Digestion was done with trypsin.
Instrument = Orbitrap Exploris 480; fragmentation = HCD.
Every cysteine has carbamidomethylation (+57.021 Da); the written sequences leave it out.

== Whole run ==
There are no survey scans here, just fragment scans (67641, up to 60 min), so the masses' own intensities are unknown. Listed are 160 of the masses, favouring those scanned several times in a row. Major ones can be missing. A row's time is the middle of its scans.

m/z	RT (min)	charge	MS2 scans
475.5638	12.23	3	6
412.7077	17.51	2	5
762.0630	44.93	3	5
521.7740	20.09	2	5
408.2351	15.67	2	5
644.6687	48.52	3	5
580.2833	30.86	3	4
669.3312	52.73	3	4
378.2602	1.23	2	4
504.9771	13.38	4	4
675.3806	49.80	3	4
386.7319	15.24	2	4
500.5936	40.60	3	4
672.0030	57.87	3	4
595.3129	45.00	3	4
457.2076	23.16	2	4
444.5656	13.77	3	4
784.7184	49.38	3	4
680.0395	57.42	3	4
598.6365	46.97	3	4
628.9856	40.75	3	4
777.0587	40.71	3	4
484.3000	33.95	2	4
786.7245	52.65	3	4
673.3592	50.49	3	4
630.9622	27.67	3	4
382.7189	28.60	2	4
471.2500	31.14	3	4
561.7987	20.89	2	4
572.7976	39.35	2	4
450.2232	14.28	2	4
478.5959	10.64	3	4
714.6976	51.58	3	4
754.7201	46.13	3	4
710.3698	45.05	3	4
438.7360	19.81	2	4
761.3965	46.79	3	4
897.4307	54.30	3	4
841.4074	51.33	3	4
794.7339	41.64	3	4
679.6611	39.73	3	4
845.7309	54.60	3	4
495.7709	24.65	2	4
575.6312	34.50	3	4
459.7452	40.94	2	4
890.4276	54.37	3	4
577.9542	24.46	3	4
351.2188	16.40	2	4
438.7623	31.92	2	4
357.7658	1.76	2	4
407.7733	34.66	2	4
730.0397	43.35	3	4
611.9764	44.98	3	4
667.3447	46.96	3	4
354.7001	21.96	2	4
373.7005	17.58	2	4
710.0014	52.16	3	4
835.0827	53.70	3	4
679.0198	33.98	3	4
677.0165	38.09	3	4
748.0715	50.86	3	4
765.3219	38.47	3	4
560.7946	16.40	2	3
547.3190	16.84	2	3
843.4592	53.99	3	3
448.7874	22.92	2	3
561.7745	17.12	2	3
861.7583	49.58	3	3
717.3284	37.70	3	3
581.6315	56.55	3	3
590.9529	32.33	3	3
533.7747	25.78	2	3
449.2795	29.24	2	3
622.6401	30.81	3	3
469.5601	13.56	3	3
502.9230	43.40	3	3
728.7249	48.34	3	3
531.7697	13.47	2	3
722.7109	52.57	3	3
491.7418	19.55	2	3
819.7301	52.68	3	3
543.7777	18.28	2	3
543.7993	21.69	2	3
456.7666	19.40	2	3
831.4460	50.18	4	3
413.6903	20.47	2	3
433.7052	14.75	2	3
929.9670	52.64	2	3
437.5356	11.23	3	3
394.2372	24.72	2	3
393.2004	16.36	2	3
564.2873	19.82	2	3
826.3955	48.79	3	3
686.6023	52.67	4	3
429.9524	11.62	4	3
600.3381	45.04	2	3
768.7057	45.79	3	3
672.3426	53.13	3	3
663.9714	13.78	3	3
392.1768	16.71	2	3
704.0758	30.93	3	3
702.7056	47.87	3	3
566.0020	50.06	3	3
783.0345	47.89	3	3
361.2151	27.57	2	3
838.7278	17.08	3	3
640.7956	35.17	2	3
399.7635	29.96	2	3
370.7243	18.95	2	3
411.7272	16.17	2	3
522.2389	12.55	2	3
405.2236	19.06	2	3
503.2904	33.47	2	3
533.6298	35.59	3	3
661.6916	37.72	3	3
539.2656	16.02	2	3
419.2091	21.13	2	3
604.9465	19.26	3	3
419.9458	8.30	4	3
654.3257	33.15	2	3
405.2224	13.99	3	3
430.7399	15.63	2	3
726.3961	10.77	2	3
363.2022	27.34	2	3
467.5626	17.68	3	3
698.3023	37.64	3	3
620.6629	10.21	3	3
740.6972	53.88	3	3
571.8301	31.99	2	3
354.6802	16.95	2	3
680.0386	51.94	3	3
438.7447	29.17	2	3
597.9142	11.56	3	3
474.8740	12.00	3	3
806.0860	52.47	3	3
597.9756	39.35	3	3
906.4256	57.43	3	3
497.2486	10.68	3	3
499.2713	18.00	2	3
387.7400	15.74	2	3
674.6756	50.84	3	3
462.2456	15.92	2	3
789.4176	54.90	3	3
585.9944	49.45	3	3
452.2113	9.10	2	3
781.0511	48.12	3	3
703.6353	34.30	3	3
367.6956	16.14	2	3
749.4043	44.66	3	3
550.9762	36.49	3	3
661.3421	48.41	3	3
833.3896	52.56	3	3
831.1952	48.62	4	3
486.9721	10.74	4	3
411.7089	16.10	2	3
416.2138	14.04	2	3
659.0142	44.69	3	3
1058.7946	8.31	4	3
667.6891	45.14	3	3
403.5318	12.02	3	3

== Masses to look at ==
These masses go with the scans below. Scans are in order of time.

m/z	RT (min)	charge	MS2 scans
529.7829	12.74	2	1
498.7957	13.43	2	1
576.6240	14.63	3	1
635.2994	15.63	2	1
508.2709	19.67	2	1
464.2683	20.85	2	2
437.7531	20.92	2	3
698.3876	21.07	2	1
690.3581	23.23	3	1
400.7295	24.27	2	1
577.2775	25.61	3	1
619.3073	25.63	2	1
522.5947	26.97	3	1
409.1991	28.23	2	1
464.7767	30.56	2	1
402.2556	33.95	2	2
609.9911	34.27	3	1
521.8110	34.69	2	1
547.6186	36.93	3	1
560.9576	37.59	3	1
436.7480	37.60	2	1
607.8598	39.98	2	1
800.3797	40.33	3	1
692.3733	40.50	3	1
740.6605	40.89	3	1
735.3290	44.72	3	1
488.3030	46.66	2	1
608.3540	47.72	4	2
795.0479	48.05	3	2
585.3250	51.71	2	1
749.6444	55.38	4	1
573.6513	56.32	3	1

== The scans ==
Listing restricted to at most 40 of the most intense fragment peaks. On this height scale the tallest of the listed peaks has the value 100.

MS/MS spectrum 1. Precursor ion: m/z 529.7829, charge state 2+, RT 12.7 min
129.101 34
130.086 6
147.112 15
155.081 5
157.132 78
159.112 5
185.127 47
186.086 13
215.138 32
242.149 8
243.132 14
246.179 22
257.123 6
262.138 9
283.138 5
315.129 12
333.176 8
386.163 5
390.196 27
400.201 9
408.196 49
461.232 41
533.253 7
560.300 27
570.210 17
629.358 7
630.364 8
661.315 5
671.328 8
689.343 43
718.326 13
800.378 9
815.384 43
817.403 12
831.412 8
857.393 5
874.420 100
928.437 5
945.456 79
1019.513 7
Ions assigned:
147.112 → y1
262.138 → y2
333.176 → y3
390.196 → y4
461.232 → y5
560.300 → y6
689.343 → y7
817.403 → y8
874.420 → y9
945.456 → y10
185.127 → b2
242.149 → b3
129.101 → y1-H2O
130.086 → y1-NH3
671.328 → y7-H2O
800.378 → y8-NH3
400.201 → y8-H2O 2+
857.393 → y9-NH3
928.437 → y10-NH3
157.132 → a2
186.086 → internal GQ
257.123 → internal AGQ
315.129 → internal GQE
386.163 → internal AGQE
Best match: IAGQEVAGADK
Est. probability: 0.90
Alternatives: none

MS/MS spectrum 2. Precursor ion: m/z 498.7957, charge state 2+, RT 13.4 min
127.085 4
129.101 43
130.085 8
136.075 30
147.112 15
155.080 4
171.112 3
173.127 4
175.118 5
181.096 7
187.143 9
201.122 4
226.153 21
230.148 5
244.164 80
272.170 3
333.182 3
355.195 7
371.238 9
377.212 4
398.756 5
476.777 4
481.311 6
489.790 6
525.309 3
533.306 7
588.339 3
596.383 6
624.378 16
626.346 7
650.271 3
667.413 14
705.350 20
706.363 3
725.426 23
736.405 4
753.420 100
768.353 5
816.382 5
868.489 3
Ions assigned:
147.112 → y1
244.164 → y2
626.346 → y6
371.238 → b3
525.309 → b5
624.378 → b6
753.420 → b7
377.212 → b7 2+
129.101 → y1-H2O
130.085 → y1-NH3
226.153 → y2-H2O
355.195 → y3-H2O
187.143 → a2
596.383 → a6
725.426 → a7
489.790 → prec-H2O 2+
127.085 → internal PG-CO
155.080 → internal PG
Best match: TLRPGVEPK
Est. probability: 0.85
Alternatives: other, probability 0.15

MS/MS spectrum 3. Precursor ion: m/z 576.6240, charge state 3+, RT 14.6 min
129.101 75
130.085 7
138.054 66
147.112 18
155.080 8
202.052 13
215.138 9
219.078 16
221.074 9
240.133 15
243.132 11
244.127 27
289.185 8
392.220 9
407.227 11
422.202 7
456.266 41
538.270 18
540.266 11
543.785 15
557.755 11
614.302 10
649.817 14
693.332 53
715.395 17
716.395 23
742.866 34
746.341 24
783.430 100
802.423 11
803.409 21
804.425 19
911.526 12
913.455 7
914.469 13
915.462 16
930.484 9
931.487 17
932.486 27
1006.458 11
Ions assigned:
538.270 → y4
557.755 → y9 2+
614.302 → y10 2+
649.817 → y11 2+
693.332 → y12 2+
742.866 → y13 2+
244.127 → b3
Best match: SGVVSAISSHHQPHER
Est. probability: 0.90
Alternatives: none

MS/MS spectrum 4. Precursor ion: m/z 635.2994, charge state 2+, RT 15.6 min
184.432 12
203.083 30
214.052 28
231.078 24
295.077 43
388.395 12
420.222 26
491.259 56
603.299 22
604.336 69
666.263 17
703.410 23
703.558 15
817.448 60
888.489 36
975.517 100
Ions assigned:
420.222 → y4
491.259 → y5
604.336 → y6
703.410 → y7
817.448 → y8
888.489 → y9
975.517 → y10
295.077 → b2
666.263 → b6
231.078 → b2-CH4SO
603.299 → prec-CH4SO 2+
Best match: M(+15.99)M(+15.99)SANVIATSGR
Est. probability: 0.99
Alternatives: none

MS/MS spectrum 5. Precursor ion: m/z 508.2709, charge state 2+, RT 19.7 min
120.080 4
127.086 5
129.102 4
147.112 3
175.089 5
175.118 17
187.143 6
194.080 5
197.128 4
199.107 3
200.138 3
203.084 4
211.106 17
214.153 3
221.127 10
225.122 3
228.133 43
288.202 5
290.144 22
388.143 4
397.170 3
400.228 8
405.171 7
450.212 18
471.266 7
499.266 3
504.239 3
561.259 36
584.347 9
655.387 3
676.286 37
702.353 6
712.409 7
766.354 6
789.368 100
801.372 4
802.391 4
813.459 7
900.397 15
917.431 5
Ions assigned:
175.118 → y1
400.228 → y4
471.266 → y5
584.347 → y6
655.387 → y7
712.409 → y8
813.459 → y9
203.084 → b2
175.089 → a2
499.266 → prec-H2O 2+
Best match: AMTGALAPAGR
Est. probability: 0.99
Alternatives: none

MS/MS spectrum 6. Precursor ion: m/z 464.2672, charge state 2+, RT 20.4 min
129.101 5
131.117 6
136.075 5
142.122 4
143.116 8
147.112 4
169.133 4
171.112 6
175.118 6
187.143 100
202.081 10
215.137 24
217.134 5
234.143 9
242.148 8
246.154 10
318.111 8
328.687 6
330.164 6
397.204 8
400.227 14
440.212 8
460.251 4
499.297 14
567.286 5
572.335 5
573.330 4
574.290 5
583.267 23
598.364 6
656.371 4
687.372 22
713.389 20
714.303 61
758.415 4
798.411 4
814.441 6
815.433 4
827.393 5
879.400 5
Ions assigned:
175.118 → y1
400.227 → y4
499.297 → y5
598.364 → y6
713.389 → y7
814.441 → y8
215.137 → b2
330.164 → b3
187.143 → a2
Best match: LTDVVGAPR
Est. probability: 0.99
Alternatives: none

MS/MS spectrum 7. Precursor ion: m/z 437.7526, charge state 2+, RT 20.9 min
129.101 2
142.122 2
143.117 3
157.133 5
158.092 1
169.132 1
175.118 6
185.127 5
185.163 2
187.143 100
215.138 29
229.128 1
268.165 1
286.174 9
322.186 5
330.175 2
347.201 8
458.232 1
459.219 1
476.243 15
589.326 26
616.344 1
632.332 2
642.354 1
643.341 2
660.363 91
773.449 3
Ions assigned:
175.118 → y1
347.201 → y3
476.243 → y4
589.326 → y5
660.363 → y6
773.449 → y7
215.138 → b2
286.174 → b3
158.092 → y1-NH3
229.128 → y2-NH3
330.175 → y3-NH3
458.232 → y4-H2O
459.219 → y4-NH3
642.354 → y6-H2O
643.341 → y6-NH3
268.165 → b3-H2O
187.143 → a2
157.133 → internal IA-CO
185.127 → internal IA
Best match: TIALETAR
Est. probability: 0.99
Alternatives: none

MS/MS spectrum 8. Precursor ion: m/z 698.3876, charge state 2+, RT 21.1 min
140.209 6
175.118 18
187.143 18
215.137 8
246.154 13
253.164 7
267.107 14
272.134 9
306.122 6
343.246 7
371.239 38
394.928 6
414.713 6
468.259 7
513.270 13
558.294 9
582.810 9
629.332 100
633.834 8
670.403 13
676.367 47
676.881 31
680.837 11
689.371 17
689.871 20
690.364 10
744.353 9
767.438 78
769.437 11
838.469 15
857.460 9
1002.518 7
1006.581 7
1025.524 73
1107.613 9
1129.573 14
Ions assigned:
175.118 → y1
558.294 → y6
629.332 → y7
744.353 → y8
857.460 → y9
1025.524 → y11
513.270 → y11 2+
215.137 → b2
371.239 → b3
767.438 → b7
838.469 → b8
468.259 → b9 2+
1006.581 → b10
1107.613 → b11
272.134 → y3-NH3
582.810 → y12-NH3 2+
187.143 → a2
343.246 → a3
689.371 → prec-H2O 2+
689.871 → prec-NH3 2+
Best match: TLRPALN(+0.98)APATGGR
Est. probability: 0.99
Alternatives: none

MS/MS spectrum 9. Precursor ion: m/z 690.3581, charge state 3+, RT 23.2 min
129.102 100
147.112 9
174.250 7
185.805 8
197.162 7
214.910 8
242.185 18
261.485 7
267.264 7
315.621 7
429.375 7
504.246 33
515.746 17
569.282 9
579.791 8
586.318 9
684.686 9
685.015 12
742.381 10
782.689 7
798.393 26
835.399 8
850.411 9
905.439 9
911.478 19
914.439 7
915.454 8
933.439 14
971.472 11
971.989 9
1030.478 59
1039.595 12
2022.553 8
Ions assigned:
147.112 → y1
504.246 → y4
933.439 → y8
1030.478 → y9
515.746 → y9 2+
579.791 → y10 2+
742.381 → y13 2+
914.439 → y16 2+
242.185 → b2
586.318 → b5
798.393 → b7
911.478 → b8
129.102 → y1-H2O
905.439 → y16-H2O 2+
684.686 → prec-NH3 3+
685.015 → prec-NH3 3+ isotope
Best match: KLETNPDIKPSNVEPMEK
Est. probability: 0.90
Alternatives: none

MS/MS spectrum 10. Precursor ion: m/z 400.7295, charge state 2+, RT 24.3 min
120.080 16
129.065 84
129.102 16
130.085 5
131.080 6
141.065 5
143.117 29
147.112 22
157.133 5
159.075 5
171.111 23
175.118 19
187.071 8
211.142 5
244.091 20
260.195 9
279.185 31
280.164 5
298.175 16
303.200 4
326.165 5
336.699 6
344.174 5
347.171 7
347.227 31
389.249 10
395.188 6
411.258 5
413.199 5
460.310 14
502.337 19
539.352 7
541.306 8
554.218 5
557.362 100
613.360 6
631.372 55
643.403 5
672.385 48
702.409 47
Ions assigned:
147.112 → y1
260.195 → y2
347.227 → y3
460.310 → y4
557.362 → y5
279.185 → y5 2+
672.385 → y6
336.699 → y6 2+
129.065 → b2
244.091 → b3
129.102 → y1-H2O
130.085 → y1-NH3
539.352 → y5-H2O
159.075 → internal AD-CO
187.071 → internal AD
211.142 → internal PL
280.164 → internal PLS-H2O
298.175 → internal PLS
411.258 → internal PLSL
413.199 → internal DPLS
Best match: GADPLSLK
Est. probability: 0.99
Alternatives: none

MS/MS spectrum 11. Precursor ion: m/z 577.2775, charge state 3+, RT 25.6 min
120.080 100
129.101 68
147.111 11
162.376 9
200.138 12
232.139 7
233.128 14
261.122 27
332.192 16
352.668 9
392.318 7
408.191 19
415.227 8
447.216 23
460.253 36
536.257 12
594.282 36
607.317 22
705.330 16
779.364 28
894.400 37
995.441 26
Ions assigned:
147.111 → y1
332.192 → y3
447.216 → y4
594.282 → y5
779.364 → y7
894.400 → y8
995.441 → y9
200.138 → b2
460.253 → b4
607.317 → b5
129.101 → y1-H2O
352.668 → y6-H2O 2+
233.128 → internal PY-CO
261.122 → internal PY
408.191 → internal PYF
120.080 → F immonium
Best match: KAPYFQTN(+0.98)GQFDNAK
Est. probability: 0.90
Alternatives: none

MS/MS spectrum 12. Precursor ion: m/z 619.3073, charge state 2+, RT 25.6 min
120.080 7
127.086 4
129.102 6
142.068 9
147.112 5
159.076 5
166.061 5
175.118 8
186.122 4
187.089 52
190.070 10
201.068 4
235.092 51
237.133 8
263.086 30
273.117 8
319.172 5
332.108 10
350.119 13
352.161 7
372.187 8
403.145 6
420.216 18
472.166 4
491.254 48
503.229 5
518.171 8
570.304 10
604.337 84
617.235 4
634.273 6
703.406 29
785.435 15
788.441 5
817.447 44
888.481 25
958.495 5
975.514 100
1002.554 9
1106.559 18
Compared with scan 4, this peptide measures about 31.98 Da lighter. The peaks in common include scan 4's y4, y5, y6, y7, y8, y9 and y10. Moved by the same mass: scan 4's b2 to 263.086, b6 to 634.273.
Ions assigned:
175.118 → y1
319.172 → y3
420.216 → y4
491.254 → y5
604.337 → y6
703.406 → y7
817.447 → y8
888.481 → y9
975.514 → y10
1106.559 → y11
263.086 → b2
350.119 → b3
634.273 → b6
958.495 → y10-NH3
332.108 → b3-H2O
403.145 → b4-H2O
518.171 → b5-NH3
617.235 → b6-NH3
235.092 → a2
159.076 → internal SA
273.117 → internal SAN
372.187 → internal SANV
Best match: MMSANVIATSGR
Est. probability: 0.99
Alternatives: none

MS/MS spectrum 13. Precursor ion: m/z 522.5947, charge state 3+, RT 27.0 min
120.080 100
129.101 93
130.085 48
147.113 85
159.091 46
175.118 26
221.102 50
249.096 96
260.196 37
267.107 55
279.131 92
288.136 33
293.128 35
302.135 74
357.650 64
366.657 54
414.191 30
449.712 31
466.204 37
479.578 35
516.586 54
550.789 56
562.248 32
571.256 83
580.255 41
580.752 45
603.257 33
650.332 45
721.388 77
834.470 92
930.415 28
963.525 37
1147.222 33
Ions assigned:
147.113 → y1
260.196 → y2
721.388 → y6
834.470 → y7
963.525 → y8
550.789 → y9 2+
650.332 → y11 2+
479.578 → y12 3+
267.107 → b2
466.204 → b4
603.257 → b5
302.135 → b5 2+
366.657 → b6 2+
580.255 → b10 2+
129.101 → y1-H2O
130.085 → y1-NH3
249.096 → b2-H2O
293.128 → b5-H2O 2+
357.650 → b6-H2O 2+
414.191 → b7-H2O 2+
449.712 → b8-H2O 2+
571.256 → b10-H2O 2+
516.586 → prec-H2O 3+
120.080 → F immonium
580.752 → b10 2+ isotope
Best match: EHAQHELAQDFLK
Est. probability: 0.99
Alternatives: none

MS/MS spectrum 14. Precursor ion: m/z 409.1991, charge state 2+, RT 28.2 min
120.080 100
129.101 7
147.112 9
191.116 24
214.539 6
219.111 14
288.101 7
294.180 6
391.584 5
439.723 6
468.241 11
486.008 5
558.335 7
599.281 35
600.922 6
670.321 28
Ions assigned:
147.112 → y1
294.180 → y2
468.241 → y4
599.281 → y5
670.321 → y6
219.111 → b2
129.101 → y1-H2O
191.116 → a2
120.080 → F immonium
Best match: FAMSSFK
Est. probability: 0.98
Alternatives: none

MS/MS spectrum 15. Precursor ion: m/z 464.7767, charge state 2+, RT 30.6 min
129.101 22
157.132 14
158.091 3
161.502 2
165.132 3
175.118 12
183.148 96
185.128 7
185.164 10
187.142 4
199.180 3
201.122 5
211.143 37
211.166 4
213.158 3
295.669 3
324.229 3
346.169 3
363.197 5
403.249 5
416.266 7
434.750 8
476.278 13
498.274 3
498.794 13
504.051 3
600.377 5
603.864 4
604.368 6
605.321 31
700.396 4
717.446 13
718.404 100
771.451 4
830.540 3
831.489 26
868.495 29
Ions assigned:
175.118 → y1
363.197 → y3
476.278 → y4
605.321 → y5
718.404 → y6
831.489 → y7
211.143 → b2
324.229 → b3
158.091 → y1-NH3
346.169 → y3-NH3
700.396 → y6-H2O
183.148 → a2
Best match: PILELTSR
Est. probability: 0.99
Alternatives: none

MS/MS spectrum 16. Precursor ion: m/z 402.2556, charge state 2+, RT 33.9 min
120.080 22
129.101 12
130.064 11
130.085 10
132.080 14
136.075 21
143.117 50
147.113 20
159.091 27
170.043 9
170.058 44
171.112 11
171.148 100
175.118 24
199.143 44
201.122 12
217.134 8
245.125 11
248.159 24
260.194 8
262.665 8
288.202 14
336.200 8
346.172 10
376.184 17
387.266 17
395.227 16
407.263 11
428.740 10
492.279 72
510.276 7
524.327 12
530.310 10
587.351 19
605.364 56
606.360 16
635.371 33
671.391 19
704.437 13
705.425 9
Ions assigned:
147.113 → y1
248.159 → y2
395.227 → y3
492.279 → y4
605.364 → y5
704.437 → y6
199.143 → b2
129.101 → y1-H2O
130.085 → y1-NH3
587.351 → y5-H2O
171.148 → a2
217.134 → internal PF-CO
245.125 → internal PF
346.172 → internal PFT
120.080 → F immonium
Best match: VVLPFTK
Est. probability: 0.99
Alternatives: none

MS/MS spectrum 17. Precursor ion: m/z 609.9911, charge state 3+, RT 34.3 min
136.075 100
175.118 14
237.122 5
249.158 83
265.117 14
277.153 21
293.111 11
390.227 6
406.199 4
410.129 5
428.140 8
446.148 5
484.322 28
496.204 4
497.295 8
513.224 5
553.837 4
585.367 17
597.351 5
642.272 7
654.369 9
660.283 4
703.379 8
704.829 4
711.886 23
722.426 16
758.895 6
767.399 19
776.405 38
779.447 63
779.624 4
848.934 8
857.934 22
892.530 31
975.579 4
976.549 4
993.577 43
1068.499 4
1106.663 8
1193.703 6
Ions assigned:
175.118 → y1
484.322 → y4
585.367 → y5
722.426 → y6
779.447 → y7
390.227 → y7 2+
892.530 → y8
993.577 → y9
497.295 → y9 2+
1106.663 → y10
553.837 → y10 2+
1193.703 → y11
597.351 → y11 2+
654.369 → y12 2+
711.886 → y13 2+
776.405 → y14 2+
857.934 → y15 2+
277.153 → b2
406.199 → b3
976.549 → y9-NH3
767.399 → y14-H2O 2+
848.934 → y15-H2O 2+
249.158 → a2
265.117 → internal YE-CO
293.111 → internal YE
446.148 → internal EDNS
136.075 → Y immonium
Best match: IYEDNSLTIGHTPLVR
Est. probability: 0.99
Alternatives: none

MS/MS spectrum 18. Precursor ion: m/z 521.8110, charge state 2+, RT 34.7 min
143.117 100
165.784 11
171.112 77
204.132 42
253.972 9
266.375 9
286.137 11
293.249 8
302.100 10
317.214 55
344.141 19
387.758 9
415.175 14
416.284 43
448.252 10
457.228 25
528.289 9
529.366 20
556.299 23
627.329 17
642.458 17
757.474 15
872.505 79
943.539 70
Ions assigned:
204.132 → y2
317.214 → y3
416.284 → y4
529.366 → y5
642.458 → y6
757.474 → y7
872.505 → y8
943.539 → y9
171.112 → b2
286.137 → b3
627.329 → b6
143.117 → a2
344.141 → internal DDL
457.228 → internal DDLI
Best match: VADDLIVIGK
Est. probability: 0.99
Alternatives: none

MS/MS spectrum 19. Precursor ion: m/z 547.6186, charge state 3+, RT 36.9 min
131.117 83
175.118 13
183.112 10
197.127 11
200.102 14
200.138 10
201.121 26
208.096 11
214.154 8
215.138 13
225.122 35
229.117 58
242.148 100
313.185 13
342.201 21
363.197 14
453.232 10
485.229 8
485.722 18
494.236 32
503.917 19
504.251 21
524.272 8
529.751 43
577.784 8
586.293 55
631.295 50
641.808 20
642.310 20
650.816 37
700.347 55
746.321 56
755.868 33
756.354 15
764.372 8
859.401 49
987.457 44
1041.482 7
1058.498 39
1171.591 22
Ions assigned:
175.118 → y1
363.197 → y3
494.236 → y4
631.295 → y5
746.321 → y6
859.401 → y7
987.457 → y8
1058.498 → y9
529.751 → y9 2+
1171.591 → y10
586.293 → y10 2+
650.816 → y11 2+
700.347 → y12 2+
764.372 → y13 2+
242.148 → b2
485.229 → y8-H2O 2+
485.722 → y8-NH3 2+
1041.482 → y9-NH3
577.784 → y10-NH3 2+
641.808 → y11-H2O 2+
755.868 → y13-NH3 2+
225.122 → b2-NH3
453.232 → b4-NH3
214.154 → a2
200.102 → internal AQ
201.121 → internal VE-CO
229.117 → internal VE
313.185 → internal LAQ
342.201 → internal VEL
642.310 → y11-H2O 2+ isotope
Best match: LQVELAQLDHMSTR
Est. probability: 0.99
Alternatives: none

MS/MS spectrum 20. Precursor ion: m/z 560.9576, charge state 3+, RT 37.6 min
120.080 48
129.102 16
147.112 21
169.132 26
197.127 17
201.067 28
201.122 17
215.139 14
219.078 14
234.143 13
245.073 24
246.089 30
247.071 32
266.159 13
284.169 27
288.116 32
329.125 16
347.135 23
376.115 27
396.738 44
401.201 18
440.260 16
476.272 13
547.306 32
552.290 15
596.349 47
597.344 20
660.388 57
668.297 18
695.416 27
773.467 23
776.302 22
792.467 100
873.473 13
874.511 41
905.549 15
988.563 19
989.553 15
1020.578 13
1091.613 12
Ions assigned:
147.112 → y1
284.169 → y2
440.260 → y4
596.349 → y6
695.416 → y7
792.467 → y8
396.738 → y8 2+
905.549 → y9
1020.578 → y10
1091.613 → y11
247.071 → b2
376.115 → b3
776.302 → b7
129.102 → y1-H2O
266.159 → y2-H2O
219.078 → a2
169.132 → internal PV-CO
197.127 → internal PV
215.139 → internal LT
245.073 → internal DE
288.116 → internal TAD
401.201 → internal LTAD
Best match: MDELTADLPVGVGVHK
Est. probability: 0.99
Alternatives: none

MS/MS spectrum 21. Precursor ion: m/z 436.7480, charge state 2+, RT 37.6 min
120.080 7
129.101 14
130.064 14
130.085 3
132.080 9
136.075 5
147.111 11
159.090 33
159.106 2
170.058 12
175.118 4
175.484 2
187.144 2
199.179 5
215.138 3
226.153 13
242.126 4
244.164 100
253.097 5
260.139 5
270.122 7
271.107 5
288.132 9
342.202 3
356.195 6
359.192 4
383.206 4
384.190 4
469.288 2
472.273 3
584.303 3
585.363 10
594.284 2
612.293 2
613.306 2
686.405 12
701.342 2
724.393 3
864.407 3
Ions assigned:
147.111 → y1
244.164 → y2
359.192 → y3
472.273 → y4
585.363 → y5
686.405 → y6
288.132 → b2
129.101 → y1-H2O
130.085 → y1-NH3
226.153 → y2-H2O
270.122 → b2-H2O
383.206 → b3-H2O
260.139 → a2
187.144 → internal TL-CO
215.138 → internal TL
342.202 → internal LLD
159.090 → W immonium
Best match: WTLLDPK
Est. probability: 0.99
Alternatives: none

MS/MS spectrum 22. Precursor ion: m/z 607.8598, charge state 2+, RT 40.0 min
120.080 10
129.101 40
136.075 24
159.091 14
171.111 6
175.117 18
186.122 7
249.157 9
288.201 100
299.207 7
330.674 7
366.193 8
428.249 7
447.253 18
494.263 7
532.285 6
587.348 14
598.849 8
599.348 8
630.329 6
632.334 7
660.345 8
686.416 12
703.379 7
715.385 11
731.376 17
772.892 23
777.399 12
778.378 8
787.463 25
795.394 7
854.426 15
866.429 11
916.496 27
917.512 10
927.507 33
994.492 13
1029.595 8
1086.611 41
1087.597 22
Ions assigned:
175.117 → y1
288.201 → y2
587.348 → y5
686.416 → y6
787.463 → y7
916.496 → y8
1029.595 → y9
1086.611 → y10
186.122 → b2
299.207 → b3
428.249 → b4
927.507 → b9
598.849 → prec-H2O 2+
599.348 → prec-NH3 2+
171.111 → internal GI
Best match: KGIETVLADLR
Est. probability: 0.99
Alternatives: none

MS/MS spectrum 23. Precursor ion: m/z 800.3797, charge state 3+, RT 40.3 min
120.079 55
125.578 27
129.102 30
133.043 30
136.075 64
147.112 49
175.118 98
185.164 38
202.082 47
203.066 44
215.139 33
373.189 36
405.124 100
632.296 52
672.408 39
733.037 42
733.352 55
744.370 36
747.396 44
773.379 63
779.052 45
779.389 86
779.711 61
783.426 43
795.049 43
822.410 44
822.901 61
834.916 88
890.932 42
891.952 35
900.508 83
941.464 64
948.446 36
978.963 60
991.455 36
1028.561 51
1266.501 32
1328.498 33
Ions assigned:
175.118 → y1
672.408 → y6
900.508 → y8
1028.561 → y9
822.410 → y14 2+
890.932 → y15 2+
941.464 → y16 2+
203.066 → b2
405.124 → b4
783.426 → y7-H2O
120.079 → F immonium
Best match: SDSDITHSPM(+15.99)FHQVEGLLVDR
Est. probability: 0.90
Alternatives: none

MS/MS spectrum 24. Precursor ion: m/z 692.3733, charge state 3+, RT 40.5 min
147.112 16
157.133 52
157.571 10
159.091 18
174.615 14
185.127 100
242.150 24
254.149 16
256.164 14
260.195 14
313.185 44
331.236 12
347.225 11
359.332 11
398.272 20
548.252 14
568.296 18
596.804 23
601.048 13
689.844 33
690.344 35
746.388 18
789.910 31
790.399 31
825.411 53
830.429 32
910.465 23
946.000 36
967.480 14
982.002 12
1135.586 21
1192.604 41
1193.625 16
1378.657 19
Ions assigned:
147.112 → y1
260.195 → y2
331.236 → y3
830.429 → y9
967.480 → y10
1135.586 → y12
568.296 → y12 2+
1192.604 → y13
596.804 → y13 2+
1378.657 → y14
689.844 → y14 2+
746.388 → y15 2+
789.910 → y16 2+
825.411 → y17 2+
910.465 → y19 2+
946.000 → y20 2+
185.127 → b2
256.164 → b3
313.185 → b4
157.133 → a2
242.150 → internal AGI
159.091 → W immonium
690.344 → y14 2+ isotope
Best match: IAAGIASLWGPAHGGANEAALK
Est. probability: 0.99
Alternatives: none

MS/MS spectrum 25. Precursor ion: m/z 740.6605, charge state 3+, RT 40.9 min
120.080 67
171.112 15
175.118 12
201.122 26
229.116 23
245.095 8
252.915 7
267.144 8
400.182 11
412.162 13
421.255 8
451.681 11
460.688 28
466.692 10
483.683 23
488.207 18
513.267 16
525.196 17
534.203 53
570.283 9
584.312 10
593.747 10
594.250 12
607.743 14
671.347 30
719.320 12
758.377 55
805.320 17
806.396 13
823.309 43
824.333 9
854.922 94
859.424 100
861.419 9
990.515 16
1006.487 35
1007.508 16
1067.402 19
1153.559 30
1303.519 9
Ions assigned:
175.118 → y1
421.255 → y3
584.312 → y4
671.347 → y5
758.377 → y6
859.424 → y7
1006.487 → y8
1153.559 → y9
823.309 → b8
412.162 → b8 2+
460.688 → b9 2+
1067.402 → b10
534.203 → b10 2+
607.743 → b11 2+
451.681 → b9-H2O 2+
525.196 → b10-H2O 2+
171.112 → a2
719.320 → prec-CH4SO 3+
245.095 → internal PM(+15.99)
120.080 → F immonium
Best match: TPEGEHGDPM(+15.99)FFTSSYVFR
Est. probability: 0.99
Alternatives: none

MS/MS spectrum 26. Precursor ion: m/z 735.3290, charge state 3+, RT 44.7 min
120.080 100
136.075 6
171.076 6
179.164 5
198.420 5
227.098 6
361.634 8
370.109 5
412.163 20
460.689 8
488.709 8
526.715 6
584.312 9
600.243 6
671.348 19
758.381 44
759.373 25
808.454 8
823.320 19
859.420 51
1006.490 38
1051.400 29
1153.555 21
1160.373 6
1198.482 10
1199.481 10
Compared with scan 25, the neutral mass is about 15.99 Da lighter. Recurring here: that scan's b8 2+, b9 2+, y4, y5, y6, y7, y8 and y9. Shifted by that mass: scan 25's b10 to 1051.400.
Ions assigned:
584.312 → y4
671.348 → y5
758.381 → y6
859.420 → y7
1006.490 → y8
1153.555 → y9
823.320 → b8
412.163 → b8 2+
460.689 → b9 2+
1051.400 → b10
1198.482 → b11
120.080 → F immonium
136.075 → Y immonium
1199.481 → b11 isotope
Best match: TPEGEHGDPMFFTSSYVFR
Est. probability: 0.90
Alternatives: none

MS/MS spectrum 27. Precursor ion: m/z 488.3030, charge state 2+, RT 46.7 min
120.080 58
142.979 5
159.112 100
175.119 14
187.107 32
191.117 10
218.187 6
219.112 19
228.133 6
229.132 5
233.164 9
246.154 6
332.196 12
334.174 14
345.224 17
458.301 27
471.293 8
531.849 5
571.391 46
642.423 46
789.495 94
Ions assigned:
175.119 → y1
246.154 → y2
345.224 → y3
458.301 → y4
571.391 → y5
642.423 → y6
789.495 → y7
187.107 → b2
334.174 → b3
229.132 → y2-NH3
159.112 → a2
191.117 → internal FA-CO
219.112 → internal FA
332.196 → internal FAL
120.080 → F immonium
Best match: SVFALLVAR
Est. probability: 0.99
Alternatives: none

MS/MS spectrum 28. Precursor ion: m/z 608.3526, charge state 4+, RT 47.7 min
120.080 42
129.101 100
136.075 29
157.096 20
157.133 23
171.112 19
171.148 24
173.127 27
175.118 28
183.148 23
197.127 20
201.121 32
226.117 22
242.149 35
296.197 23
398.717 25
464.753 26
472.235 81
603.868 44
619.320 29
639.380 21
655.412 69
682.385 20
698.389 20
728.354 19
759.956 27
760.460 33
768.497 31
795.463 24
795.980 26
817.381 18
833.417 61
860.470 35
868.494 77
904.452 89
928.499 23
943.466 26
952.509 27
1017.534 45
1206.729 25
Ions assigned:
175.118 → y1
868.494 → y8
1206.729 → y11
603.868 → y11 2+
639.380 → y12 2+
759.956 → y15 2+
795.463 → y16 2+
157.096 → b2
728.354 → b8
226.117 → b3-H2O
129.101 → a2
242.149 → internal IAG
760.460 → y15 2+ isotope
Best match: GVSAGDQLIAGALAPIKPGNALQLR
Est. probability: 0.90
Alternatives: none

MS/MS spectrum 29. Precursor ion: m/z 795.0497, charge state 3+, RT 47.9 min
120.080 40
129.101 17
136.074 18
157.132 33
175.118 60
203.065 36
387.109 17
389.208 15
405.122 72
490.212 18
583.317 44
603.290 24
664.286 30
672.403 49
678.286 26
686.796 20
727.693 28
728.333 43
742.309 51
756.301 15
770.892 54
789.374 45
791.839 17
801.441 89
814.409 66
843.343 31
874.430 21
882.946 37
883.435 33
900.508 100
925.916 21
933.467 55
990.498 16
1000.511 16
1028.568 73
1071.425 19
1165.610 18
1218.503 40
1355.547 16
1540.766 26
Relative to scan 23, this peptide measures about 15.99 Da lighter. Recurring here: scan 23's b2, b4, y1, y6, y8 and y9. Moved by the same mass, divided by the ion's charge: scan 23's y14 2+ to 814.409, y15 2+ to 882.946, y16 2+ to 933.467.
Ions assigned:
175.118 → y1
389.208 → y3
672.403 → y6
801.441 → y7
900.508 → y8
1028.568 → y9
1165.610 → y10
583.317 → y10 2+
1540.766 → y13
770.892 → y13 2+
814.409 → y14 2+
882.946 → y15 2+
933.467 → y16 2+
727.693 → y19 3+
203.065 → b2
405.122 → b4
756.301 → b7
843.343 → b8
1071.425 → b10
1218.503 → b11
1355.547 → b12
678.286 → b12 2+
742.309 → b13 2+
791.839 → b14 2+
874.430 → y15-NH3 2+
387.109 → b4-H2O
789.374 → prec-NH3 3+
120.080 → F immonium
Best match: SDSDITHSPMFHQVEGLLVDR
Est. probability: 0.99
Alternatives: none

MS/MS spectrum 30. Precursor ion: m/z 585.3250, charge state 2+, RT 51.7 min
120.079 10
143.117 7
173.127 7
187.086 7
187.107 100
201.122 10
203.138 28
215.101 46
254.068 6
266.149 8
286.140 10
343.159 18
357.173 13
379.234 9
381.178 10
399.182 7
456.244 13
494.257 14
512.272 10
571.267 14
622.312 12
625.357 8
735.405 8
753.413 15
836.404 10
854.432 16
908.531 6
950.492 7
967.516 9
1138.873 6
Ions assigned:
203.138 → y2
215.101 → b2
286.140 → b3
343.159 → b4
456.244 → b5
571.267 → b6
854.432 → b9
967.516 → b10
836.404 → b9-H2O
187.107 → a2
173.127 → internal SL-CO
201.122 → internal SL
Best match: DVAGIDPVSLIA
Est. probability: 0.99
Alternatives: none

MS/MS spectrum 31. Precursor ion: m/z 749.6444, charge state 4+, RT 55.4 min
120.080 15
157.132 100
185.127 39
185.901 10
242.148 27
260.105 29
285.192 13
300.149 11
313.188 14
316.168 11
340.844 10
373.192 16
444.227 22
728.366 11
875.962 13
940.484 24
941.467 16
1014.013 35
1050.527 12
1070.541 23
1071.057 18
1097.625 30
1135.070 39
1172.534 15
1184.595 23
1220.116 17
Ions assigned: none
Best match: none found

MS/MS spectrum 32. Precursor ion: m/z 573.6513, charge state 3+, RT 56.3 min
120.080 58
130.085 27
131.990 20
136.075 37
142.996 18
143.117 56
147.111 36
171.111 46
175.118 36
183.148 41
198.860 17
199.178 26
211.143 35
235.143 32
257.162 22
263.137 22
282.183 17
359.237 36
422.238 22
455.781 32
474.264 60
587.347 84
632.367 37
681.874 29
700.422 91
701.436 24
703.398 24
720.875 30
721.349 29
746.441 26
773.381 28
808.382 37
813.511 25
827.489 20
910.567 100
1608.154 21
Ions assigned:
175.118 → y1
359.237 → y3
474.264 → y4
587.347 → y5
700.422 → y6
813.511 → y7
910.567 → y8
455.781 → y8 2+
263.137 → b2
808.382 → b7
235.143 → a2
143.117 → internal VA-CO
171.111 → internal VA
183.148 → internal PL-CO
211.143 → internal PL
136.075 → Y immonium
Best match: YVAETLMPLILDLAR selected as M+1
Est. probability: 0.90
Alternatives: none

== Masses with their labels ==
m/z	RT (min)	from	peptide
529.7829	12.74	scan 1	IAGQEVAGADK
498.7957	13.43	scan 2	TLRPGVEPK
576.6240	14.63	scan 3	SGVVSAISSHHQPHER
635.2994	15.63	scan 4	M(+15.99)M(+15.99)SANVIATSGR
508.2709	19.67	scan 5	AMTGALAPAGR
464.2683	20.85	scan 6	LTDVVGAPR
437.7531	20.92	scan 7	TIALETAR
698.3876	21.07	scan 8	TLRPALN(+0.98)APATGGR
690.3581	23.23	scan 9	KLETNPDIKPSNVEPMEK
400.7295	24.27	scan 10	GADPLSLK
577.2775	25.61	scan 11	KAPYFQTN(+0.98)GQFDNAK
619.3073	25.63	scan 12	MMSANVIATSGR
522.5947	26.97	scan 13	EHAQHELAQDFLK
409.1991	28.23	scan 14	FAMSSFK
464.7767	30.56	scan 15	PILELTSR
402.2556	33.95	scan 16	VVLPFTK
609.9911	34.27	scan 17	IYEDNSLTIGHTPLVR
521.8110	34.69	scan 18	VADDLIVIGK
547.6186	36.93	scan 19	LQVELAQLDHMSTR
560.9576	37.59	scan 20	MDELTADLPVGVGVHK
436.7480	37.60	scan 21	WTLLDPK
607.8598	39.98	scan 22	KGIETVLADLR
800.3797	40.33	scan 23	SDSDITHSPM(+15.99)FHQVEGLLVDR
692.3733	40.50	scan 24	IAAGIASLWGPAHGGANEAALK
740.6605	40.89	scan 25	TPEGEHGDPM(+15.99)FFTSSYVFR
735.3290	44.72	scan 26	TPEGEHGDPMFFTSSYVFR
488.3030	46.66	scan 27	SVFALLVAR
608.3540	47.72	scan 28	GVSAGDQLIAGALAPIKPGNALQLR
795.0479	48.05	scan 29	SDSDITHSPMFHQVEGLLVDR
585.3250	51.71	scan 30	DVAGIDPVSLIA
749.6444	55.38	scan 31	unlabelled
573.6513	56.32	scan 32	YVAETLMPLILDLAR selected as M+1